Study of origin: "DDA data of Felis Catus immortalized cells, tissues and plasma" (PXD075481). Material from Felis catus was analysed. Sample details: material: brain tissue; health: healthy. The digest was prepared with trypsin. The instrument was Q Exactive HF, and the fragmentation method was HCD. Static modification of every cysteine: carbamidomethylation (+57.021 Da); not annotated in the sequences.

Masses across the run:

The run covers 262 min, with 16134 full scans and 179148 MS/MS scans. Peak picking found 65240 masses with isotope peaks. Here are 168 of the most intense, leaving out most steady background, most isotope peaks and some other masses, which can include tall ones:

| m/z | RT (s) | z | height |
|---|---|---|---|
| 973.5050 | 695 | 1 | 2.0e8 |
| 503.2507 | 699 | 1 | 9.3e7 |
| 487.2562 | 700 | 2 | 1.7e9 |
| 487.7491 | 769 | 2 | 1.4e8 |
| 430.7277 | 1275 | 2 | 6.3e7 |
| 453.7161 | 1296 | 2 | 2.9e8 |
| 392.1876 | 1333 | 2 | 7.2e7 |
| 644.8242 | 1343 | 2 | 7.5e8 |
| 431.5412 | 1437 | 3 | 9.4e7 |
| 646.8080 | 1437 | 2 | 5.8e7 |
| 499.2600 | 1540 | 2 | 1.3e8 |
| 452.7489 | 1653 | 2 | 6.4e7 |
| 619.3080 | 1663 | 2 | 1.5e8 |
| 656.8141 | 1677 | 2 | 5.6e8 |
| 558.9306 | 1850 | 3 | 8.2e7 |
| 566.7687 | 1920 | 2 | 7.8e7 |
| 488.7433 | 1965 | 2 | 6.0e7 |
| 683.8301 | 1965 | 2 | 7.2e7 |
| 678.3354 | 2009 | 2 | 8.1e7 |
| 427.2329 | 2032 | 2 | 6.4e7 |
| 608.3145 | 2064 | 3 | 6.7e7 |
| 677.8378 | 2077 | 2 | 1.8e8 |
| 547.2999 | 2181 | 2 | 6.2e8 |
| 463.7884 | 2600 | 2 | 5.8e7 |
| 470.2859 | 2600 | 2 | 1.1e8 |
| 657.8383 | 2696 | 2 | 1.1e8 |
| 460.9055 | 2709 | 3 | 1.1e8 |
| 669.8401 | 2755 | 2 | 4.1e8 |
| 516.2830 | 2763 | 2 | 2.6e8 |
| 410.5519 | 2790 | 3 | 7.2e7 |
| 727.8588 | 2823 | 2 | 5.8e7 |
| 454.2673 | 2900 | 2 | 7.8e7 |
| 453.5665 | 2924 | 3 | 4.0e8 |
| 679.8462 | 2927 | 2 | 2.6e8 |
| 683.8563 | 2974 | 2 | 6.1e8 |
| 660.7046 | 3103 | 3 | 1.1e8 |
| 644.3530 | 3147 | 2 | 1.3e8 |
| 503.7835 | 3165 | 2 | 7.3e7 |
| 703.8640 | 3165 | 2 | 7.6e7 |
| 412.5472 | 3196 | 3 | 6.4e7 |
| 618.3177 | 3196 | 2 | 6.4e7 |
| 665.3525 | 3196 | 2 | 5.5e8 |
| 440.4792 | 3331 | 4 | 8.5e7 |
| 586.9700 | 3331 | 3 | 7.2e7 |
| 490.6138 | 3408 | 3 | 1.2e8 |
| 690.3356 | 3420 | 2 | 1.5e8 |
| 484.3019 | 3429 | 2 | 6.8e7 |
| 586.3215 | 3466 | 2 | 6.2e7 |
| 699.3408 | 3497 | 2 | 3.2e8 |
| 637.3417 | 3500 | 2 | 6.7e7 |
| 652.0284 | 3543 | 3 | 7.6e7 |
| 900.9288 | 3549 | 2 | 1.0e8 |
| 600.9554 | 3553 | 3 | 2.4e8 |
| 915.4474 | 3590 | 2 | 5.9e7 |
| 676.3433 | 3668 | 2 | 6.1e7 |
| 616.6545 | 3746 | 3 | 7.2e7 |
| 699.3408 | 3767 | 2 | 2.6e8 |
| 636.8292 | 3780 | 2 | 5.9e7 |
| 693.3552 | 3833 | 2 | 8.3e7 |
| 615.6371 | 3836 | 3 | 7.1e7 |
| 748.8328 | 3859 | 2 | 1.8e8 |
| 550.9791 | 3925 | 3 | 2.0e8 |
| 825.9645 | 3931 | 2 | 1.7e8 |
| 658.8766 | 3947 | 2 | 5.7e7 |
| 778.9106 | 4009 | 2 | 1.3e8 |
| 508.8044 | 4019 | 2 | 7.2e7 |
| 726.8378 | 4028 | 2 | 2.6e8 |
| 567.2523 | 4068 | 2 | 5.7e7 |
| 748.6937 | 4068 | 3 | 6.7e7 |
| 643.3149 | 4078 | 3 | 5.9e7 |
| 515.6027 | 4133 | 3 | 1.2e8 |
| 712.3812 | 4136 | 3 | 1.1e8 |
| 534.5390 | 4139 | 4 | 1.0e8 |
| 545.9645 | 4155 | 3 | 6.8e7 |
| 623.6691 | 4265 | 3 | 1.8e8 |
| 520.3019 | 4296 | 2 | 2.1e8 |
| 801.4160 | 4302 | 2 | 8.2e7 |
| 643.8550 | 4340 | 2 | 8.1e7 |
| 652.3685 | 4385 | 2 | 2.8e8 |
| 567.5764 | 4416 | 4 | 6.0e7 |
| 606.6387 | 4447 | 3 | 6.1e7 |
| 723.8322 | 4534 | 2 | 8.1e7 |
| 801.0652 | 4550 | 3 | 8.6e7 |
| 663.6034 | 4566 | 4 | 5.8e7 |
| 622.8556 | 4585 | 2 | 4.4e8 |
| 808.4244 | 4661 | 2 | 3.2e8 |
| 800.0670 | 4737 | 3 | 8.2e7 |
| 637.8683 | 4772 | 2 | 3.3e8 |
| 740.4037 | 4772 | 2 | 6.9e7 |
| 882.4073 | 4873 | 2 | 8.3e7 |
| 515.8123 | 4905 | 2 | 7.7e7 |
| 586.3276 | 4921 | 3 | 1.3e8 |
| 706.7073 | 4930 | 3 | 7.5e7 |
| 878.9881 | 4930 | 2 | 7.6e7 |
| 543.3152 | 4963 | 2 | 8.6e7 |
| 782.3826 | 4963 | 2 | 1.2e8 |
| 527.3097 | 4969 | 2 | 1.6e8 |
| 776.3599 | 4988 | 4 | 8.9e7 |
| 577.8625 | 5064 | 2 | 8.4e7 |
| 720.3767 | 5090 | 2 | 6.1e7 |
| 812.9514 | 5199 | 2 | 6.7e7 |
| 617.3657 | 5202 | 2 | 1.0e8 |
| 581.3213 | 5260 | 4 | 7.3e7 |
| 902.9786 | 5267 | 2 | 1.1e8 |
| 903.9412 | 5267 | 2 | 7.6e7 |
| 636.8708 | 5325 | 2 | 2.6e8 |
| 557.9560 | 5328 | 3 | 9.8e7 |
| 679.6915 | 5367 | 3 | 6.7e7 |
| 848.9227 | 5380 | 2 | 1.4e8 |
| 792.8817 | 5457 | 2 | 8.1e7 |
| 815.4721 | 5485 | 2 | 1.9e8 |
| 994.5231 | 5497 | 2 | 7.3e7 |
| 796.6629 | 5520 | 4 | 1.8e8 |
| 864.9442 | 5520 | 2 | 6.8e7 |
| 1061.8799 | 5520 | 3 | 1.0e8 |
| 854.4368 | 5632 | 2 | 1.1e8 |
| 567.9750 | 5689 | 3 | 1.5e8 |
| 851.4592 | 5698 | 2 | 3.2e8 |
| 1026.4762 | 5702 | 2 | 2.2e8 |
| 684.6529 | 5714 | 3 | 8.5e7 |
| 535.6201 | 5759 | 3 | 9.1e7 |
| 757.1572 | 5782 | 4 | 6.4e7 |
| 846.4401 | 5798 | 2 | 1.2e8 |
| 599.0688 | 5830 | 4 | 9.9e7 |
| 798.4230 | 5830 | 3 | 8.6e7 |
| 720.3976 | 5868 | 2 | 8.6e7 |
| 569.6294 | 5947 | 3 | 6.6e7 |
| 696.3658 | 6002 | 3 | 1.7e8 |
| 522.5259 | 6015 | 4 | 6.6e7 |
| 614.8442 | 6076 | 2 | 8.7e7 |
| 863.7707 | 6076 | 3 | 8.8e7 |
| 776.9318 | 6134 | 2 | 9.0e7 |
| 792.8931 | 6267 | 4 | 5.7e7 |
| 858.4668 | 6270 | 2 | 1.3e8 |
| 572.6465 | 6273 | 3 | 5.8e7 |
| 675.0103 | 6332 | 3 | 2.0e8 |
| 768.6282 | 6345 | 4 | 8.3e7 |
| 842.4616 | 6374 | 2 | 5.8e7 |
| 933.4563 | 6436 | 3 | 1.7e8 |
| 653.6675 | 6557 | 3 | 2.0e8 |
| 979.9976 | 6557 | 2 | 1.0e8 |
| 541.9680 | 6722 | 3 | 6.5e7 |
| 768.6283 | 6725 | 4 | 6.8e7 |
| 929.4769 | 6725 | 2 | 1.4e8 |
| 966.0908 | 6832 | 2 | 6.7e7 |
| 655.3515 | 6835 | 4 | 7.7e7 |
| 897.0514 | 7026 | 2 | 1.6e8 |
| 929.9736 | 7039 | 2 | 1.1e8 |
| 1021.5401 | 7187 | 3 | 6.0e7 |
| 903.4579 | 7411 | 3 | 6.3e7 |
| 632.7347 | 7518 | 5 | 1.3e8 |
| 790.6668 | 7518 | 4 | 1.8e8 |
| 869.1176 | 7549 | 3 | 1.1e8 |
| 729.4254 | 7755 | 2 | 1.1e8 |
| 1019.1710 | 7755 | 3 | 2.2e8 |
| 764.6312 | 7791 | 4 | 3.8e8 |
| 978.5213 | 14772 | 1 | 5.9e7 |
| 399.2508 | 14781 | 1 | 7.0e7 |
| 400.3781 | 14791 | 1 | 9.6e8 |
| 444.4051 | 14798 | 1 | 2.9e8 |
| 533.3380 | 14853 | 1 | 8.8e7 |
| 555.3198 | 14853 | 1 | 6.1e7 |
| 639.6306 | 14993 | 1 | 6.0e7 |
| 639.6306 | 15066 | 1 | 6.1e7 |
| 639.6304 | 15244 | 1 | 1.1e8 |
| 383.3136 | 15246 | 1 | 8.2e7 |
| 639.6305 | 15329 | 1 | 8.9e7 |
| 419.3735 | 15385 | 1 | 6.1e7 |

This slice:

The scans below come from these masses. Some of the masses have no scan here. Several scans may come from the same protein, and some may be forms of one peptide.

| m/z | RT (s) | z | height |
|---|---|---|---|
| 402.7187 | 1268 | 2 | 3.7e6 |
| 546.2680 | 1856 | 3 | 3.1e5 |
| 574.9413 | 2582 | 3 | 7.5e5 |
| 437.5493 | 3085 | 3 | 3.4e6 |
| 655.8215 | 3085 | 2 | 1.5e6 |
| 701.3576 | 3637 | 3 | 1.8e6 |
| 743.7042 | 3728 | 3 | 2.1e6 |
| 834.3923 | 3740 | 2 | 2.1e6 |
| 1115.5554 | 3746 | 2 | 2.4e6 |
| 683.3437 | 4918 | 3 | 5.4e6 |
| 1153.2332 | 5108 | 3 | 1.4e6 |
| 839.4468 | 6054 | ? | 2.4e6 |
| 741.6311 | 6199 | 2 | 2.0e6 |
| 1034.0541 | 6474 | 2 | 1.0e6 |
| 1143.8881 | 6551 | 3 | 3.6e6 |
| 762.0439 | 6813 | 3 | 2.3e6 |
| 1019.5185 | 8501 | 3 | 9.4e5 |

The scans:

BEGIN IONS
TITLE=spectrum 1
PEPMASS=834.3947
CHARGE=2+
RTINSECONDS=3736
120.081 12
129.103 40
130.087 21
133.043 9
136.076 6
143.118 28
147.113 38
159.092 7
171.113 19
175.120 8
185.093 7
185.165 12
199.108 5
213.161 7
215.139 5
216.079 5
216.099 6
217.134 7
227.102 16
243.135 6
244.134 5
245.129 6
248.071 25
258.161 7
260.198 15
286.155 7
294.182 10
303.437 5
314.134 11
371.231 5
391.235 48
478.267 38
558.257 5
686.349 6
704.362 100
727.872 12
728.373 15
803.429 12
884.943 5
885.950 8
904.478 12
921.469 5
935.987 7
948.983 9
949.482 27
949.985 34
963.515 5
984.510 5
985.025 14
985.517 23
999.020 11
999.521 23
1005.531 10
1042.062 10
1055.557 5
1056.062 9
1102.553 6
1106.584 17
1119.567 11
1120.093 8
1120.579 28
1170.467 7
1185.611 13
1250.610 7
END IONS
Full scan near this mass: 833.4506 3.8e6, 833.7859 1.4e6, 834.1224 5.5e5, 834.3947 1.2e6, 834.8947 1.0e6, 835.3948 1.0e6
Likeliest peptide: GISCMNTTVPESPFK, 99%
Protein: inorganic diphosphatase (PPA1, A0ABI7YW96)
Peak annotations: 120.081: imm F, 129.103: y1-18, 130.087: y1-17, 133.043: imm C(cam), 143.118: a2, 147.113: y1, 171.113: b2, 185.093: internal SP, 199.108: internal PE-28, 216.099: internal NT, 217.134: internal PF-28, 227.102: internal PE, 245.129: internal PF, 248.071: internal SC, 294.182: y2, 314.134: internal PES, 391.235: y3, 478.267: y4, 558.257: internal PESPF, 686.349: y6-18, 704.362: y6, 803.429: y7, 904.478: y8, 1005.531: y9, 1102.553: y10-17, 1119.567: y10, 1250.610: y11

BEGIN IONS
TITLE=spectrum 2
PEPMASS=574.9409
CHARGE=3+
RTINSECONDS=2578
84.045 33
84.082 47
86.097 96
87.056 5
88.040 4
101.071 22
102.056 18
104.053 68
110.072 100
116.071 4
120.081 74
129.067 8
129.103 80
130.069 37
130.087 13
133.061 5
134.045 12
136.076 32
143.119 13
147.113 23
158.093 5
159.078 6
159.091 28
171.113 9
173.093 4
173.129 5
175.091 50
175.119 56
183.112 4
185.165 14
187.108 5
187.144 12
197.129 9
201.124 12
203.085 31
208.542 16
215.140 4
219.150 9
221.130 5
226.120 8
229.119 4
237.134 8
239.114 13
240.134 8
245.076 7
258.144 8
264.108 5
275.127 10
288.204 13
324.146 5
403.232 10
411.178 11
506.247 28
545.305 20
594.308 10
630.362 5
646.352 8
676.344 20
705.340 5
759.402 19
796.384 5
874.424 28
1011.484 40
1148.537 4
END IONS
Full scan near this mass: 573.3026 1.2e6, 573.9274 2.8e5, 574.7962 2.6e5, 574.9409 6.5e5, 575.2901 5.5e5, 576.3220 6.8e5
Likeliest peptide: MAVSWHHDENLVER, 99%
Protein: Alpha-ketoglutarate-dependent dioxygenase FTO (FTO, A0ABI7W0K1)
Peak annotations: 84.045: imm E-18, 86.097: imm L/I, 87.056: imm N, 88.040: imm D, 102.056: imm E, 104.053: imm M, 110.072: imm H, 143.119: internal AV-28, 158.093: y1-17, 159.091: imm W, 171.113: internal AV, 175.091: a2, 175.119: y1, 187.108: internal VS, 201.124: internal VE-28, 203.085: b2, 229.119: internal VE, 240.134: internal AVS-18, 245.076: internal DE, 258.144: internal AVS, 275.127: internal HH, 324.146: internal WH, 403.232: y3, 411.178: internal SWH, 506.247: y8^2+, 630.362: y5, 759.402: y6, 796.384: y13^2+, 874.424: y7, 1011.484: y8, 1148.537: y9

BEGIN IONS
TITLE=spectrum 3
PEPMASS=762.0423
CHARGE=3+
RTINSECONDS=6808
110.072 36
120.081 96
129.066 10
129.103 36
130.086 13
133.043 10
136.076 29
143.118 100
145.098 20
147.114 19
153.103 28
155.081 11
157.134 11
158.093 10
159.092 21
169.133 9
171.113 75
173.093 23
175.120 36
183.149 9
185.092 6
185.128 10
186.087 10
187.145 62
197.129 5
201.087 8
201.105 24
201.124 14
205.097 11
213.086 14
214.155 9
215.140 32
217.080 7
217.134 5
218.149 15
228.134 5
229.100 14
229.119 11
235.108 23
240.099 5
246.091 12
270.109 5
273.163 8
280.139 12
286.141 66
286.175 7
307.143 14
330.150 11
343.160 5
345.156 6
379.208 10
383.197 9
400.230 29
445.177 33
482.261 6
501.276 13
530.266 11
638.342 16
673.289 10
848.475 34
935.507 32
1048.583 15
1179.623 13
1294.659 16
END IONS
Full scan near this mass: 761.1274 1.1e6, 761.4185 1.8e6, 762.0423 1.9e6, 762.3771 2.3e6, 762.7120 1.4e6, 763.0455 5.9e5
Likeliest peptide: GLDFPMTDLDMLSPIHTPQR, 99%
Protein: Target of myb1 membrane trafficking protein (TOM1, A0ABI7Z3R3)
Peak annotations: 110.072: imm H, 120.081: imm F, 143.118: a2, 153.103: b2-18, 158.093: y1-17, 171.113: b2, 175.120: y1, 185.092: internal SP, 201.105: internal PM-28, 201.124: internal LS, 229.100: internal PM, 229.119: internal LD, 286.141: b3, 330.150: internal PMT, 400.230: y3, 445.177: internal PMTD, 501.276: y4, 530.266: b5, 638.342: y5, 673.289: internal PMTDLD, 848.475: y7, 935.507: y8, 1048.583: y9, 1179.623: y10, 1294.659: y11

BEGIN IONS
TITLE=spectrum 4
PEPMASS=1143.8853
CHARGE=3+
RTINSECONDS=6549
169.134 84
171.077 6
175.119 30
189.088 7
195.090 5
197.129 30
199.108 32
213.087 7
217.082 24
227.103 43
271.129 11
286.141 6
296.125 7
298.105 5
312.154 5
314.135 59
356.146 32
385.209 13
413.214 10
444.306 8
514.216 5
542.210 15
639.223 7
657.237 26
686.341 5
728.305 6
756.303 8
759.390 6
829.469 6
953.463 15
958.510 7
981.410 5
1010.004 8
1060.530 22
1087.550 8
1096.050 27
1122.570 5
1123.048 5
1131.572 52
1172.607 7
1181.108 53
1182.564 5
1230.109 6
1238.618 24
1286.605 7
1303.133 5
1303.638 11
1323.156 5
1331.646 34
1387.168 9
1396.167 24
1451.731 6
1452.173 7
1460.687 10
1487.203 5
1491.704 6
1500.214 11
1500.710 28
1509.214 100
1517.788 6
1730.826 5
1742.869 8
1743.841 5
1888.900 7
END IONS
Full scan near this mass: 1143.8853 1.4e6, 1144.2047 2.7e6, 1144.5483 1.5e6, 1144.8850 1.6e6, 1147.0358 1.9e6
Likeliest peptide: TDPVPEEGEDVAATISATETLSEEEQQELRR, 99%
Protein: Tumor protein D52 (TPD52, A0ABI7W8N9)
Peak annotations: 169.134: internal PV-28, 175.119: y1, 189.088: a2, 197.129: internal PV, 199.108: internal PE-28, 213.087: internal DP, 217.082: b2, 227.103: internal PE, 286.141: a3, 296.125: b3-18, 312.154: internal DPV, 314.135: b3, 356.146: internal PEE, 444.306: y3, 542.210: internal PEEGE, 657.237: internal PEEGED, 759.390: y12^2+, 829.469: y6, 953.463: y16^2+, 958.510: y7, 1010.004: y17^2+, 1060.530: y18^2+, 1087.550: y8, 1096.050: y19^2+, 1122.570: y20-18^2+, 1123.048: y20-17^2+, 1131.572: y20^2+, 1181.108: y21^2+, 1230.109: y22-17^2+, 1238.618: y22^2+, 1286.605: y10-17, 1303.133: y23^2+, 1303.638: y10, 1331.646: y24^2+, 1387.168: y25-18^2+, 1396.167: y25^2+, 1452.173: y26-17^2+, 1460.687: y26^2+, 1500.214: y27-18^2+, 1500.710: y27-18^2+ iso1, 1509.214: y27^2+, 1730.826: y14-17, 1888.900: y16-17

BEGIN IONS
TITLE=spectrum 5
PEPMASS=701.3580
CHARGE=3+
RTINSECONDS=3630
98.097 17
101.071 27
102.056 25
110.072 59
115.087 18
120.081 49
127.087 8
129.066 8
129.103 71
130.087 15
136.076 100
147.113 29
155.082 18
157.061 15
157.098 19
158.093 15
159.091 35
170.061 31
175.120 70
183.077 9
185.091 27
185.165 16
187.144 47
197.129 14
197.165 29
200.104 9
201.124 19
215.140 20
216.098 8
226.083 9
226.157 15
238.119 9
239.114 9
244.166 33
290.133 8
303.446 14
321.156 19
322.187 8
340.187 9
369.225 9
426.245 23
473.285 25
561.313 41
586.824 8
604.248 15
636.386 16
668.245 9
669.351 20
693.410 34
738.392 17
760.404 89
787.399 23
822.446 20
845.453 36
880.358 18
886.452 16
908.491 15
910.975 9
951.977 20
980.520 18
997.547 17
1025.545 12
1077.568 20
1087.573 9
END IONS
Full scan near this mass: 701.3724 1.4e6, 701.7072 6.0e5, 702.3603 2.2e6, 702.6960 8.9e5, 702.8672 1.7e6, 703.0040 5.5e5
Likeliest peptide: AADRLPNLSSPSAEGPLGPPR, 90%
Protein: Target of myb1 membrane trafficking protein (TOM1, A0ABI7Z3R3)
Peak annotations: 102.056: imm E, 115.087: a2, 158.093: y1-17, 175.120: y1, 369.225: y3, 426.245: y4, 636.386: y6, 693.410: y7, 738.392: b7, 822.446: y8, 980.520: y10, 997.547: a10, 1025.545: b10, 1077.568: y11

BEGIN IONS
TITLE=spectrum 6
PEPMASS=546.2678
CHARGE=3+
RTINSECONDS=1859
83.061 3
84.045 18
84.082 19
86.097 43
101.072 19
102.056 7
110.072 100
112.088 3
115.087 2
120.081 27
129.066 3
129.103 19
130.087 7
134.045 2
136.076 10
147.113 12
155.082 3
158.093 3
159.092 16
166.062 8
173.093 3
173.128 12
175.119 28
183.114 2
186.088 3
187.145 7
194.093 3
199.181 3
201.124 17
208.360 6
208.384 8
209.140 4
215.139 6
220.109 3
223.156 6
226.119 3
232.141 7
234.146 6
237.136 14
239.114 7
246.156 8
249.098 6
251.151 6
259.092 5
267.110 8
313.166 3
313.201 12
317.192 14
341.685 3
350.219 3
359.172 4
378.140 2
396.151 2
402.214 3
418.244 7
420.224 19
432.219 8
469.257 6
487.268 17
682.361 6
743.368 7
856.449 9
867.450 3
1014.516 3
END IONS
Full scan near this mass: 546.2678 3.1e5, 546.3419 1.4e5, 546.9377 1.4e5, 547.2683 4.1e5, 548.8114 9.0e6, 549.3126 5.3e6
Likeliest peptide: HEEVQFGQHLDAAR, 99%
Protein: Bifunctional lysine-specific demethylase and histidyl-hydroxylase (RIOX1, A0ABI8A1U0)
Peak annotations: 84.045: imm E-18, 86.097: imm L/I, 101.072: imm Q, 102.056: imm E, 110.072: imm H, 112.088: imm R-17, 120.081: imm F, 158.093: y1-17, 175.119: y1, 186.088: internal GQ, 223.156: internal HL-28, 239.114: a2, 246.156: y2, 249.098: b2-18, 251.151: internal HL, 259.092: internal EE, 267.110: b2, 317.192: y3, 341.685: y6^2+, 378.140: b3-18, 396.151: b3, 432.219: y4, 682.361: y6, 867.450: y8, 1014.516: y9

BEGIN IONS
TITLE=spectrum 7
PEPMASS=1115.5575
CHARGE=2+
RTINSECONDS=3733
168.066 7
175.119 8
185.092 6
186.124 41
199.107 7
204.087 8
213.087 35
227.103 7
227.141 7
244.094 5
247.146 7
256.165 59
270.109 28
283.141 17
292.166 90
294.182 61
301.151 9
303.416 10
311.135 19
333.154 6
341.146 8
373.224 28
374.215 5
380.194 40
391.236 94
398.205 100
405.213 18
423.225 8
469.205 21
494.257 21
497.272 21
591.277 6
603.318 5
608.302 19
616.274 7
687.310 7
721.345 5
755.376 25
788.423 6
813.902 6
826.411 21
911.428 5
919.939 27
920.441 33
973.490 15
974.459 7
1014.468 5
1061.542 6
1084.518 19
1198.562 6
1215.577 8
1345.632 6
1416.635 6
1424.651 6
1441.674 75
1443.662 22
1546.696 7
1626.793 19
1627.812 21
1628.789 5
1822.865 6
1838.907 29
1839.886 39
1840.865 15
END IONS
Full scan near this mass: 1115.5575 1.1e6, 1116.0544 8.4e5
Likeliest peptide: YKVPDGKPENQFAFNAEFK as its M+1 isotope, 99%
Protein: inorganic diphosphatase (PPA1, A0ABI7YW96)
Peak annotations: 185.092: internal PD-28, 186.124: internal GK, 199.107: internal PE-28, 213.087: internal PD, 227.103: internal PE, 244.094: internal EN, 270.109: internal PDG, 292.166: b2, 294.182: y2, 301.151: internal DGK, 333.154: internal AFN, 341.146: internal PEN, 373.224: b3-18, 391.236: b3, 398.205: internal PDGK, 405.213: y3-18, 423.225: y3, 469.205: internal PENQ, 494.257: y4, 591.277: y5-17, 603.318: b5, 608.302: y5, 616.274: internal PENQF, 687.310: internal PENQFA, 721.345: y12^2+, 755.376: y6, 788.423: b7, 813.902: y14^2+, 826.411: y7, 911.428: y16-17^2+, 919.939: y16^2+, 920.441: y16^2+ iso1, 973.490: y8, 1084.518: y9-17, 1198.562: y10-17, 1215.577: y10, 1424.651: y12-17, 1441.674: y12, 1626.793: y14

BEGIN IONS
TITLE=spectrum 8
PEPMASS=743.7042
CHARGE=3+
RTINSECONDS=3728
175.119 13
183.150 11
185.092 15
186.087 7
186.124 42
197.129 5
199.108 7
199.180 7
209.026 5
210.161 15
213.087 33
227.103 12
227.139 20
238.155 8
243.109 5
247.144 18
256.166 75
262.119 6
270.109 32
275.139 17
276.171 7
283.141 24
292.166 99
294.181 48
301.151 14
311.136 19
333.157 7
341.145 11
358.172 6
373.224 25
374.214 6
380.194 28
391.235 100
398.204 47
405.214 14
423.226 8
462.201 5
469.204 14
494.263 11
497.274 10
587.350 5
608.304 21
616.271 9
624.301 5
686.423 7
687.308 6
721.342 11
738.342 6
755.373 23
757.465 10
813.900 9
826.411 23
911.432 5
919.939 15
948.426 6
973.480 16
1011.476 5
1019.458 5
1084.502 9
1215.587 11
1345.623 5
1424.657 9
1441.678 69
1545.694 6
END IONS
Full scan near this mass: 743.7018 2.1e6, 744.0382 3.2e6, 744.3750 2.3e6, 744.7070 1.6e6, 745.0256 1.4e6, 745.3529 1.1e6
Likeliest peptide: YKVPDGKPENQFAFNAEFK, 99%
Protein: inorganic diphosphatase (PPA1, A0ABI7YW96)
Peak annotations: 185.092: internal PD-28, 186.087: internal NA, 186.124: internal GK, 197.129: internal VP, 199.108: internal PE-28, 213.087: internal PD, 227.103: internal PE, 243.109: internal NQ, 262.119: internal FN, 270.109: internal PDG, 275.139: b2-17, 276.171: y2-18, 292.166: b2, 294.181: y2, 301.151: internal DGK, 333.157: internal AFN, 341.145: internal PEN, 373.224: b3-18, 391.235: b3, 398.204: internal PDGK, 405.214: y3-18, 423.226: y3, 462.201: internal FNAE, 469.204: internal PENQ, 494.263: y4, 608.304: y5, 616.271: internal PENQF, 624.301: internal PDGKPE, 687.308: internal PENQFA, 721.342: y12^2+, 738.342: y6-17, 755.373: y6, 813.900: y14^2+, 826.411: y7, 911.432: y16-17^2+, 919.939: y16^2+, 973.480: y8, 1084.502: y9-17, 1215.587: y10, 1424.657: y12-17, 1441.678: y12

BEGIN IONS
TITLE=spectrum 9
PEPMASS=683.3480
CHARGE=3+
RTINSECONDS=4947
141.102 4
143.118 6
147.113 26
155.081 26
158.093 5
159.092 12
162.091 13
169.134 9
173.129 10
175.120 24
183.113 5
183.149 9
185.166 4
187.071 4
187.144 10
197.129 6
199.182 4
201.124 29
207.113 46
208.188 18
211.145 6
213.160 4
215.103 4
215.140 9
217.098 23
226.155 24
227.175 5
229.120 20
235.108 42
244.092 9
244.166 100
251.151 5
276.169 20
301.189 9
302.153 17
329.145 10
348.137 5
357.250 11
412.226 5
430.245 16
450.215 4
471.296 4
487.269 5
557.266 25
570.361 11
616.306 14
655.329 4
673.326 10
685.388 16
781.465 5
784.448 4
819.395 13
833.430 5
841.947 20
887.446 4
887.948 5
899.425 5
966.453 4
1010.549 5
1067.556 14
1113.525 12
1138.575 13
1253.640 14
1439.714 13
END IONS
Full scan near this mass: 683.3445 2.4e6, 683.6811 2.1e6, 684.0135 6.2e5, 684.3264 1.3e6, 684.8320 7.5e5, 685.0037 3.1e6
Likeliest peptide: FSMPGFKGEGPEVDVNLPK, 99%
Protein: AHNAK nucleoprotein (AHNAK, A0ABI8ARF9)
Peak annotations: 147.113: y1, 155.081: internal PG, 183.149: internal LP-28, 187.071: internal GE, 201.124: internal EV-28, 207.113: a2, 211.145: internal LP, 215.103: internal VD, 217.098: b2-18, 226.155: y2-18, 229.120: internal EV, 235.108: b2, 244.092: internal GEG, 244.166: y2, 276.169: internal FK, 302.153: internal PGF, 329.145: internal DVN, 348.137: b3-18, 357.250: y3, 430.245: internal PGFK, 471.296: y4, 487.269: internal PGFKG, 570.361: y5, 616.306: internal PGFKGE, 685.388: y6, 833.430: y16-17^2+, 841.947: y16^2+, 1010.549: y9, 1253.640: y12

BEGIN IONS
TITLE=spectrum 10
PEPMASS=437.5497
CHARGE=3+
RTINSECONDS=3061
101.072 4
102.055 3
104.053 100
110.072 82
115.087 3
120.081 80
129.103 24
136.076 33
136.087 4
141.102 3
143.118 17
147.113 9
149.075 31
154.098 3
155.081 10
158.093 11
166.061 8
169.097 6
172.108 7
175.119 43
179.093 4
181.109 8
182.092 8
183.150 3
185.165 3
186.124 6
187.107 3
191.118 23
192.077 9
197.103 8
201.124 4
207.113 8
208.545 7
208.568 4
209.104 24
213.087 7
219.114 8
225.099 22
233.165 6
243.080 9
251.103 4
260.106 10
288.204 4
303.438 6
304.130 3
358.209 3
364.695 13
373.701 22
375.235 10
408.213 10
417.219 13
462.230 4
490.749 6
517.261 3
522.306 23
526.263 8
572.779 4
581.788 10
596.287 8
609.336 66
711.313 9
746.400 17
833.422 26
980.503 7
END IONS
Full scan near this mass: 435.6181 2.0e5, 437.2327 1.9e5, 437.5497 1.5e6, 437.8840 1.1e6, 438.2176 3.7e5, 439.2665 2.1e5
Likeliest peptide: MQAFSHSFSIR, 99%
Protein: Tumor protein D52 (TPD52, A0ABI7W8N9)
Peak annotations: 101.072: imm Q, 104.053: imm M, 110.072: imm H, 120.081: imm F, 158.093: y1-17, 175.119: y1, 191.118: internal AF-28, 197.103: internal SH-28, 201.124: internal SI, 219.114: internal AF, 225.099: internal SH, 243.080: b2-17, 260.106: b2, 288.204: y2, 358.209: y3-17, 364.695: y6-18^2+, 373.701: y6^2+, 375.235: y3, 408.213: y7-18^2+, 417.219: y7^2+, 490.749: y8^2+, 517.261: y9-18^2+, 522.306: y4, 526.263: y9^2+, 581.788: y10-17^2+, 609.336: y5, 746.400: y6, 833.422: y7, 980.503: y8

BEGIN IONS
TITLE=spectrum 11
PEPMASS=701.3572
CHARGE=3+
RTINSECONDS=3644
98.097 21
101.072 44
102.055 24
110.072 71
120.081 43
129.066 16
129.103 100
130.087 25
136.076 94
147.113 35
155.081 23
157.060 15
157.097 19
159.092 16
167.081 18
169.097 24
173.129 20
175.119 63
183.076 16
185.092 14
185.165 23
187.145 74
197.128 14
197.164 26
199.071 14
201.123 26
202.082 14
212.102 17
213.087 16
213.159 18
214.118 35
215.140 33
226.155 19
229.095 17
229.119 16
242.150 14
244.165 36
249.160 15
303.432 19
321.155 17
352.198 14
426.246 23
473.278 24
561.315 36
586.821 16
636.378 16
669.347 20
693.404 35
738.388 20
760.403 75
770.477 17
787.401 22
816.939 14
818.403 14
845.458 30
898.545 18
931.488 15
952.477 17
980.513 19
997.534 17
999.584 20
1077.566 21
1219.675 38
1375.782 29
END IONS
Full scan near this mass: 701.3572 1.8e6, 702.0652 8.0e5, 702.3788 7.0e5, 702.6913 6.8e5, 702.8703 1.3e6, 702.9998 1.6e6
Same precursor as scan 5 and at about the same time. The peaks in common include scan 5's b7, y1, y4, y6, y7, y10 and y11.
Likeliest peptide: AADRLPNLSSPSAEGPLGPPR, 90%
Protein: Target of myb1 membrane trafficking protein (TOM1, A0ABI7Z3R3)
Peak annotations: 102.055: imm E, 175.119: y1, 352.198: y3-17, 426.246: y4, 636.378: y6, 693.404: y7, 738.388: b7, 980.513: y10, 1077.566: y11

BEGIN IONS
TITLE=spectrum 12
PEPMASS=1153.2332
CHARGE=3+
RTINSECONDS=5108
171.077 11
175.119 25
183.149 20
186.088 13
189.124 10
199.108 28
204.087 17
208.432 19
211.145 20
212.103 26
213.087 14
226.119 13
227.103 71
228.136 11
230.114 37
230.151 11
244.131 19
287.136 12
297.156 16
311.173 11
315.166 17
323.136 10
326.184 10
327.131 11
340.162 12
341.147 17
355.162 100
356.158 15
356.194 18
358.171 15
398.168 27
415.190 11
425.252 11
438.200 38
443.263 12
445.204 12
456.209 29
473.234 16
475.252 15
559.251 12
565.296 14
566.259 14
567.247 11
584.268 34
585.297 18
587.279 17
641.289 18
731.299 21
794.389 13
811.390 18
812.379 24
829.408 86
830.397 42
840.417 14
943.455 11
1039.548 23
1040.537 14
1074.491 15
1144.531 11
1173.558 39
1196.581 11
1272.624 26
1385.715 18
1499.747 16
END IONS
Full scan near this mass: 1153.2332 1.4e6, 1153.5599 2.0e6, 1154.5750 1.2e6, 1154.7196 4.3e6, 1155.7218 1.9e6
Likeliest peptide: VGGTKPAGGDFGEVLNSTANASATSEPLPEQTQGGL, 90%
Protein: Tumor protein D52 (TPD52, A0ABI7W8N9)
Peak annotations: 186.088: internal AGG, 189.124: y2, 212.103: internal ASA-18, 226.119: internal PAG, 228.136: y3-18, 230.114: internal ASA, 287.136: internal TAN, 297.156: b4-18, 315.166: b4, 340.162: internal QTQ-18, 355.162: internal PEQ, 356.194: y4-18, 358.171: internal QTQ, 398.168: internal PAGGD, 425.252: b5-18, 443.263: b5, 456.209: internal PEQT, 475.252: y5, 565.296: internal PLPEQ, 584.268: internal PEQTQ, 585.297: y6-18, 587.279: b13^2+, 641.289: internal PEQTQG, 811.390: y8-18, 812.379: y8-17, 829.408: y8, 840.417: b10, 1039.548: y10, 1173.558: b13, 1272.624: b14, 1385.715: b15, 1499.747: b16

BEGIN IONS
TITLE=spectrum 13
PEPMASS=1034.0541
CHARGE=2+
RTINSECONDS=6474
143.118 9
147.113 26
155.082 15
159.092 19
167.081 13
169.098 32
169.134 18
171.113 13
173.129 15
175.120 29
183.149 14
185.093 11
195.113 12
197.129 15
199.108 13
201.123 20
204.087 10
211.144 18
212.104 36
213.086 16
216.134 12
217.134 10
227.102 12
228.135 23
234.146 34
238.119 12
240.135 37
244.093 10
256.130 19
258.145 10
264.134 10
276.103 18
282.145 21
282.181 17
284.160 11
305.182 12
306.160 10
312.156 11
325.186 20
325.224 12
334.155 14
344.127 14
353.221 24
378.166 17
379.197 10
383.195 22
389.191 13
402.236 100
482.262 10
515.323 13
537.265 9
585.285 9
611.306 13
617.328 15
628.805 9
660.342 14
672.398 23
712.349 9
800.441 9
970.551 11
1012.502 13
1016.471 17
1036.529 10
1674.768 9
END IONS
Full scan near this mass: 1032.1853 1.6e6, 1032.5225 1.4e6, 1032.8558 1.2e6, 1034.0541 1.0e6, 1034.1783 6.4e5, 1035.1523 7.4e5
Likeliest peptide: MPGIDATALNLGLGAPDVTLK, 60%
Protein: AHNAK nucleoprotein (AHNAK, A0ABI8ARF9), if the peptide is right
Peak annotations: 147.113: y1, 672.398: y6, 800.441: y8, 970.551: y10

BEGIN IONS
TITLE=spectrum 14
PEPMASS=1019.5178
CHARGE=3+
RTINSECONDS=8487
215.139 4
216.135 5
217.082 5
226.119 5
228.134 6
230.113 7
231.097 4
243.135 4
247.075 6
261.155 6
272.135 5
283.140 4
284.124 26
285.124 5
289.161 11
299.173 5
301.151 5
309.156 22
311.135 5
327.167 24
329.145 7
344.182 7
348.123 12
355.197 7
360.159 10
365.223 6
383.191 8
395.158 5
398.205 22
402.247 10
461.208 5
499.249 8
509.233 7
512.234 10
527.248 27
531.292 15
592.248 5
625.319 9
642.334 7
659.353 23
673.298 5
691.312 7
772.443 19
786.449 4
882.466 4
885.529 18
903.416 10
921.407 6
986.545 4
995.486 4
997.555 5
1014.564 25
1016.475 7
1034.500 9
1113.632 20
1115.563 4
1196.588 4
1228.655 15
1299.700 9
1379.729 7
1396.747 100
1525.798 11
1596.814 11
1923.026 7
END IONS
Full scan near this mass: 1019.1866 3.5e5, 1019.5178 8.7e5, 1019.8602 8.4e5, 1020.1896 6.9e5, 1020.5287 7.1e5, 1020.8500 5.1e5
Likeliest peptide: VMSEMLTELVPTQAEPADVELLQELNR as its M+1 isotope, 95% or VMSEMLTELVPTQ[Deamidated]AEPADVELLQELNR, 5%
The extra dalton could be deamidation or an isotope peak.
Protein: Target of myb1 membrane trafficking protein (TOM1, A0ABI7Z3R3)
Peak annotations, taking the likeliest candidate: 215.139: internal LT, 217.082: internal SE, 228.134: internal LN, 230.113: internal TQ, 231.097: internal TE, 243.135: internal EL, 272.135: y2-17, 283.140: internal TQA-18, 284.124: internal PAD, 289.161: y2, 301.151: internal TQA, 309.156: internal PTQ-18, 311.135: internal QAE-18, 327.167: internal PTQ, 329.145: internal QAE, 344.182: internal LTE, 348.123: internal MSE, 398.205: internal PTQA, 402.247: y3, 461.208: internal SEML, 512.234: internal PADVE, 527.248: internal PTQAE, 531.292: y4, 625.319: internal PADVEL, 642.334: y5-17, 659.353: y5, 673.298: b6-18, 691.312: b6, 772.443: y6, 885.529: y7, 903.416: b8-18, 921.407: b8, 997.555: y8-17, 1014.564: y8, 1016.475: b9-18, 1034.500: b9, 1113.632: y9, 1115.563: b10-18, 1228.655: y10, 1299.700: y11, 1379.729: y12-17, 1396.747: y12, 1525.798: y13, 1596.814: y14, 1923.026: y17

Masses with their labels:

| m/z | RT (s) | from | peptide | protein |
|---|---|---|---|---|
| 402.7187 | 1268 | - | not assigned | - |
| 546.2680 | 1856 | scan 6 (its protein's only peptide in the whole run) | HEEVQFGQHLDAAR | RIOX1 (rests on one peptide) |
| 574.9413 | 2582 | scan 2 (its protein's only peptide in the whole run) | MAVSWHHDENLVER | FTO (rests on one peptide) |
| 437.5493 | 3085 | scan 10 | MQAFSHSFSIR | TPD52 |
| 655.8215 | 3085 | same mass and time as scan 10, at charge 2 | MQAFSHSFSIR | TPD52 |
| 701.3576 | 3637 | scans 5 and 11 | AADRLPNLSSPSAEGPLGPPR | TOM1 |
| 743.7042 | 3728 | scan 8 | YKVPDGKPENQFAFNAEFK | PPA1 |
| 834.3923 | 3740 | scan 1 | GISCMNTTVPESPFK | PPA1 |
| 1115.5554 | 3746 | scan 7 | YKVPDGKPENQFAFNAEFK as its M+1 isotope | PPA1 |
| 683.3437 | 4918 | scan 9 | FSMPGFKGEGPEVDVNLPK | AHNAK |
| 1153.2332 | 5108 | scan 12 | VGGTKPAGGDFGEVLNSTANASATSEPLPEQTQGGL | TPD52 |
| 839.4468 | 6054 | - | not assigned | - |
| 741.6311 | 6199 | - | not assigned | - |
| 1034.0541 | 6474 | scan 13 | MPGIDATALNLGLGAPDVTLK (uncertain) | AHNAK, if the peptide is right |
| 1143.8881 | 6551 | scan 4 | TDPVPEEGEDVAATISATETLSEEEQQELRR | TPD52 |
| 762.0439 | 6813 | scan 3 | GLDFPMTDLDMLSPIHTPQR | TOM1 |
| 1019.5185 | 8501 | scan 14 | VMSEMLTELVPTQAEPADVELLQELNR as its M+1 isotope | TOM1 |

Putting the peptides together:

- Scans 1, 7 and 8: 2 peptides of inorganic diphosphatase (PPA1, A0ABI7YW96). These scans cover residues 193-211 and 239-253 of its 289 residues.
- Scans 3, 5, 11 and 14: 3 peptides of Target of myb1 membrane trafficking protein (TOM1, A0ABI7Z3R3). These scans cover residues 148-167, 233-259 and 471-491 of its 510 residues.
- Scans 4, 10 and 12: 3 peptides of Tumor protein D52 (TPD52, A0ABI7W8N9). These scans cover residues 143-173, 262-272 and 303-338 of its 338 residues.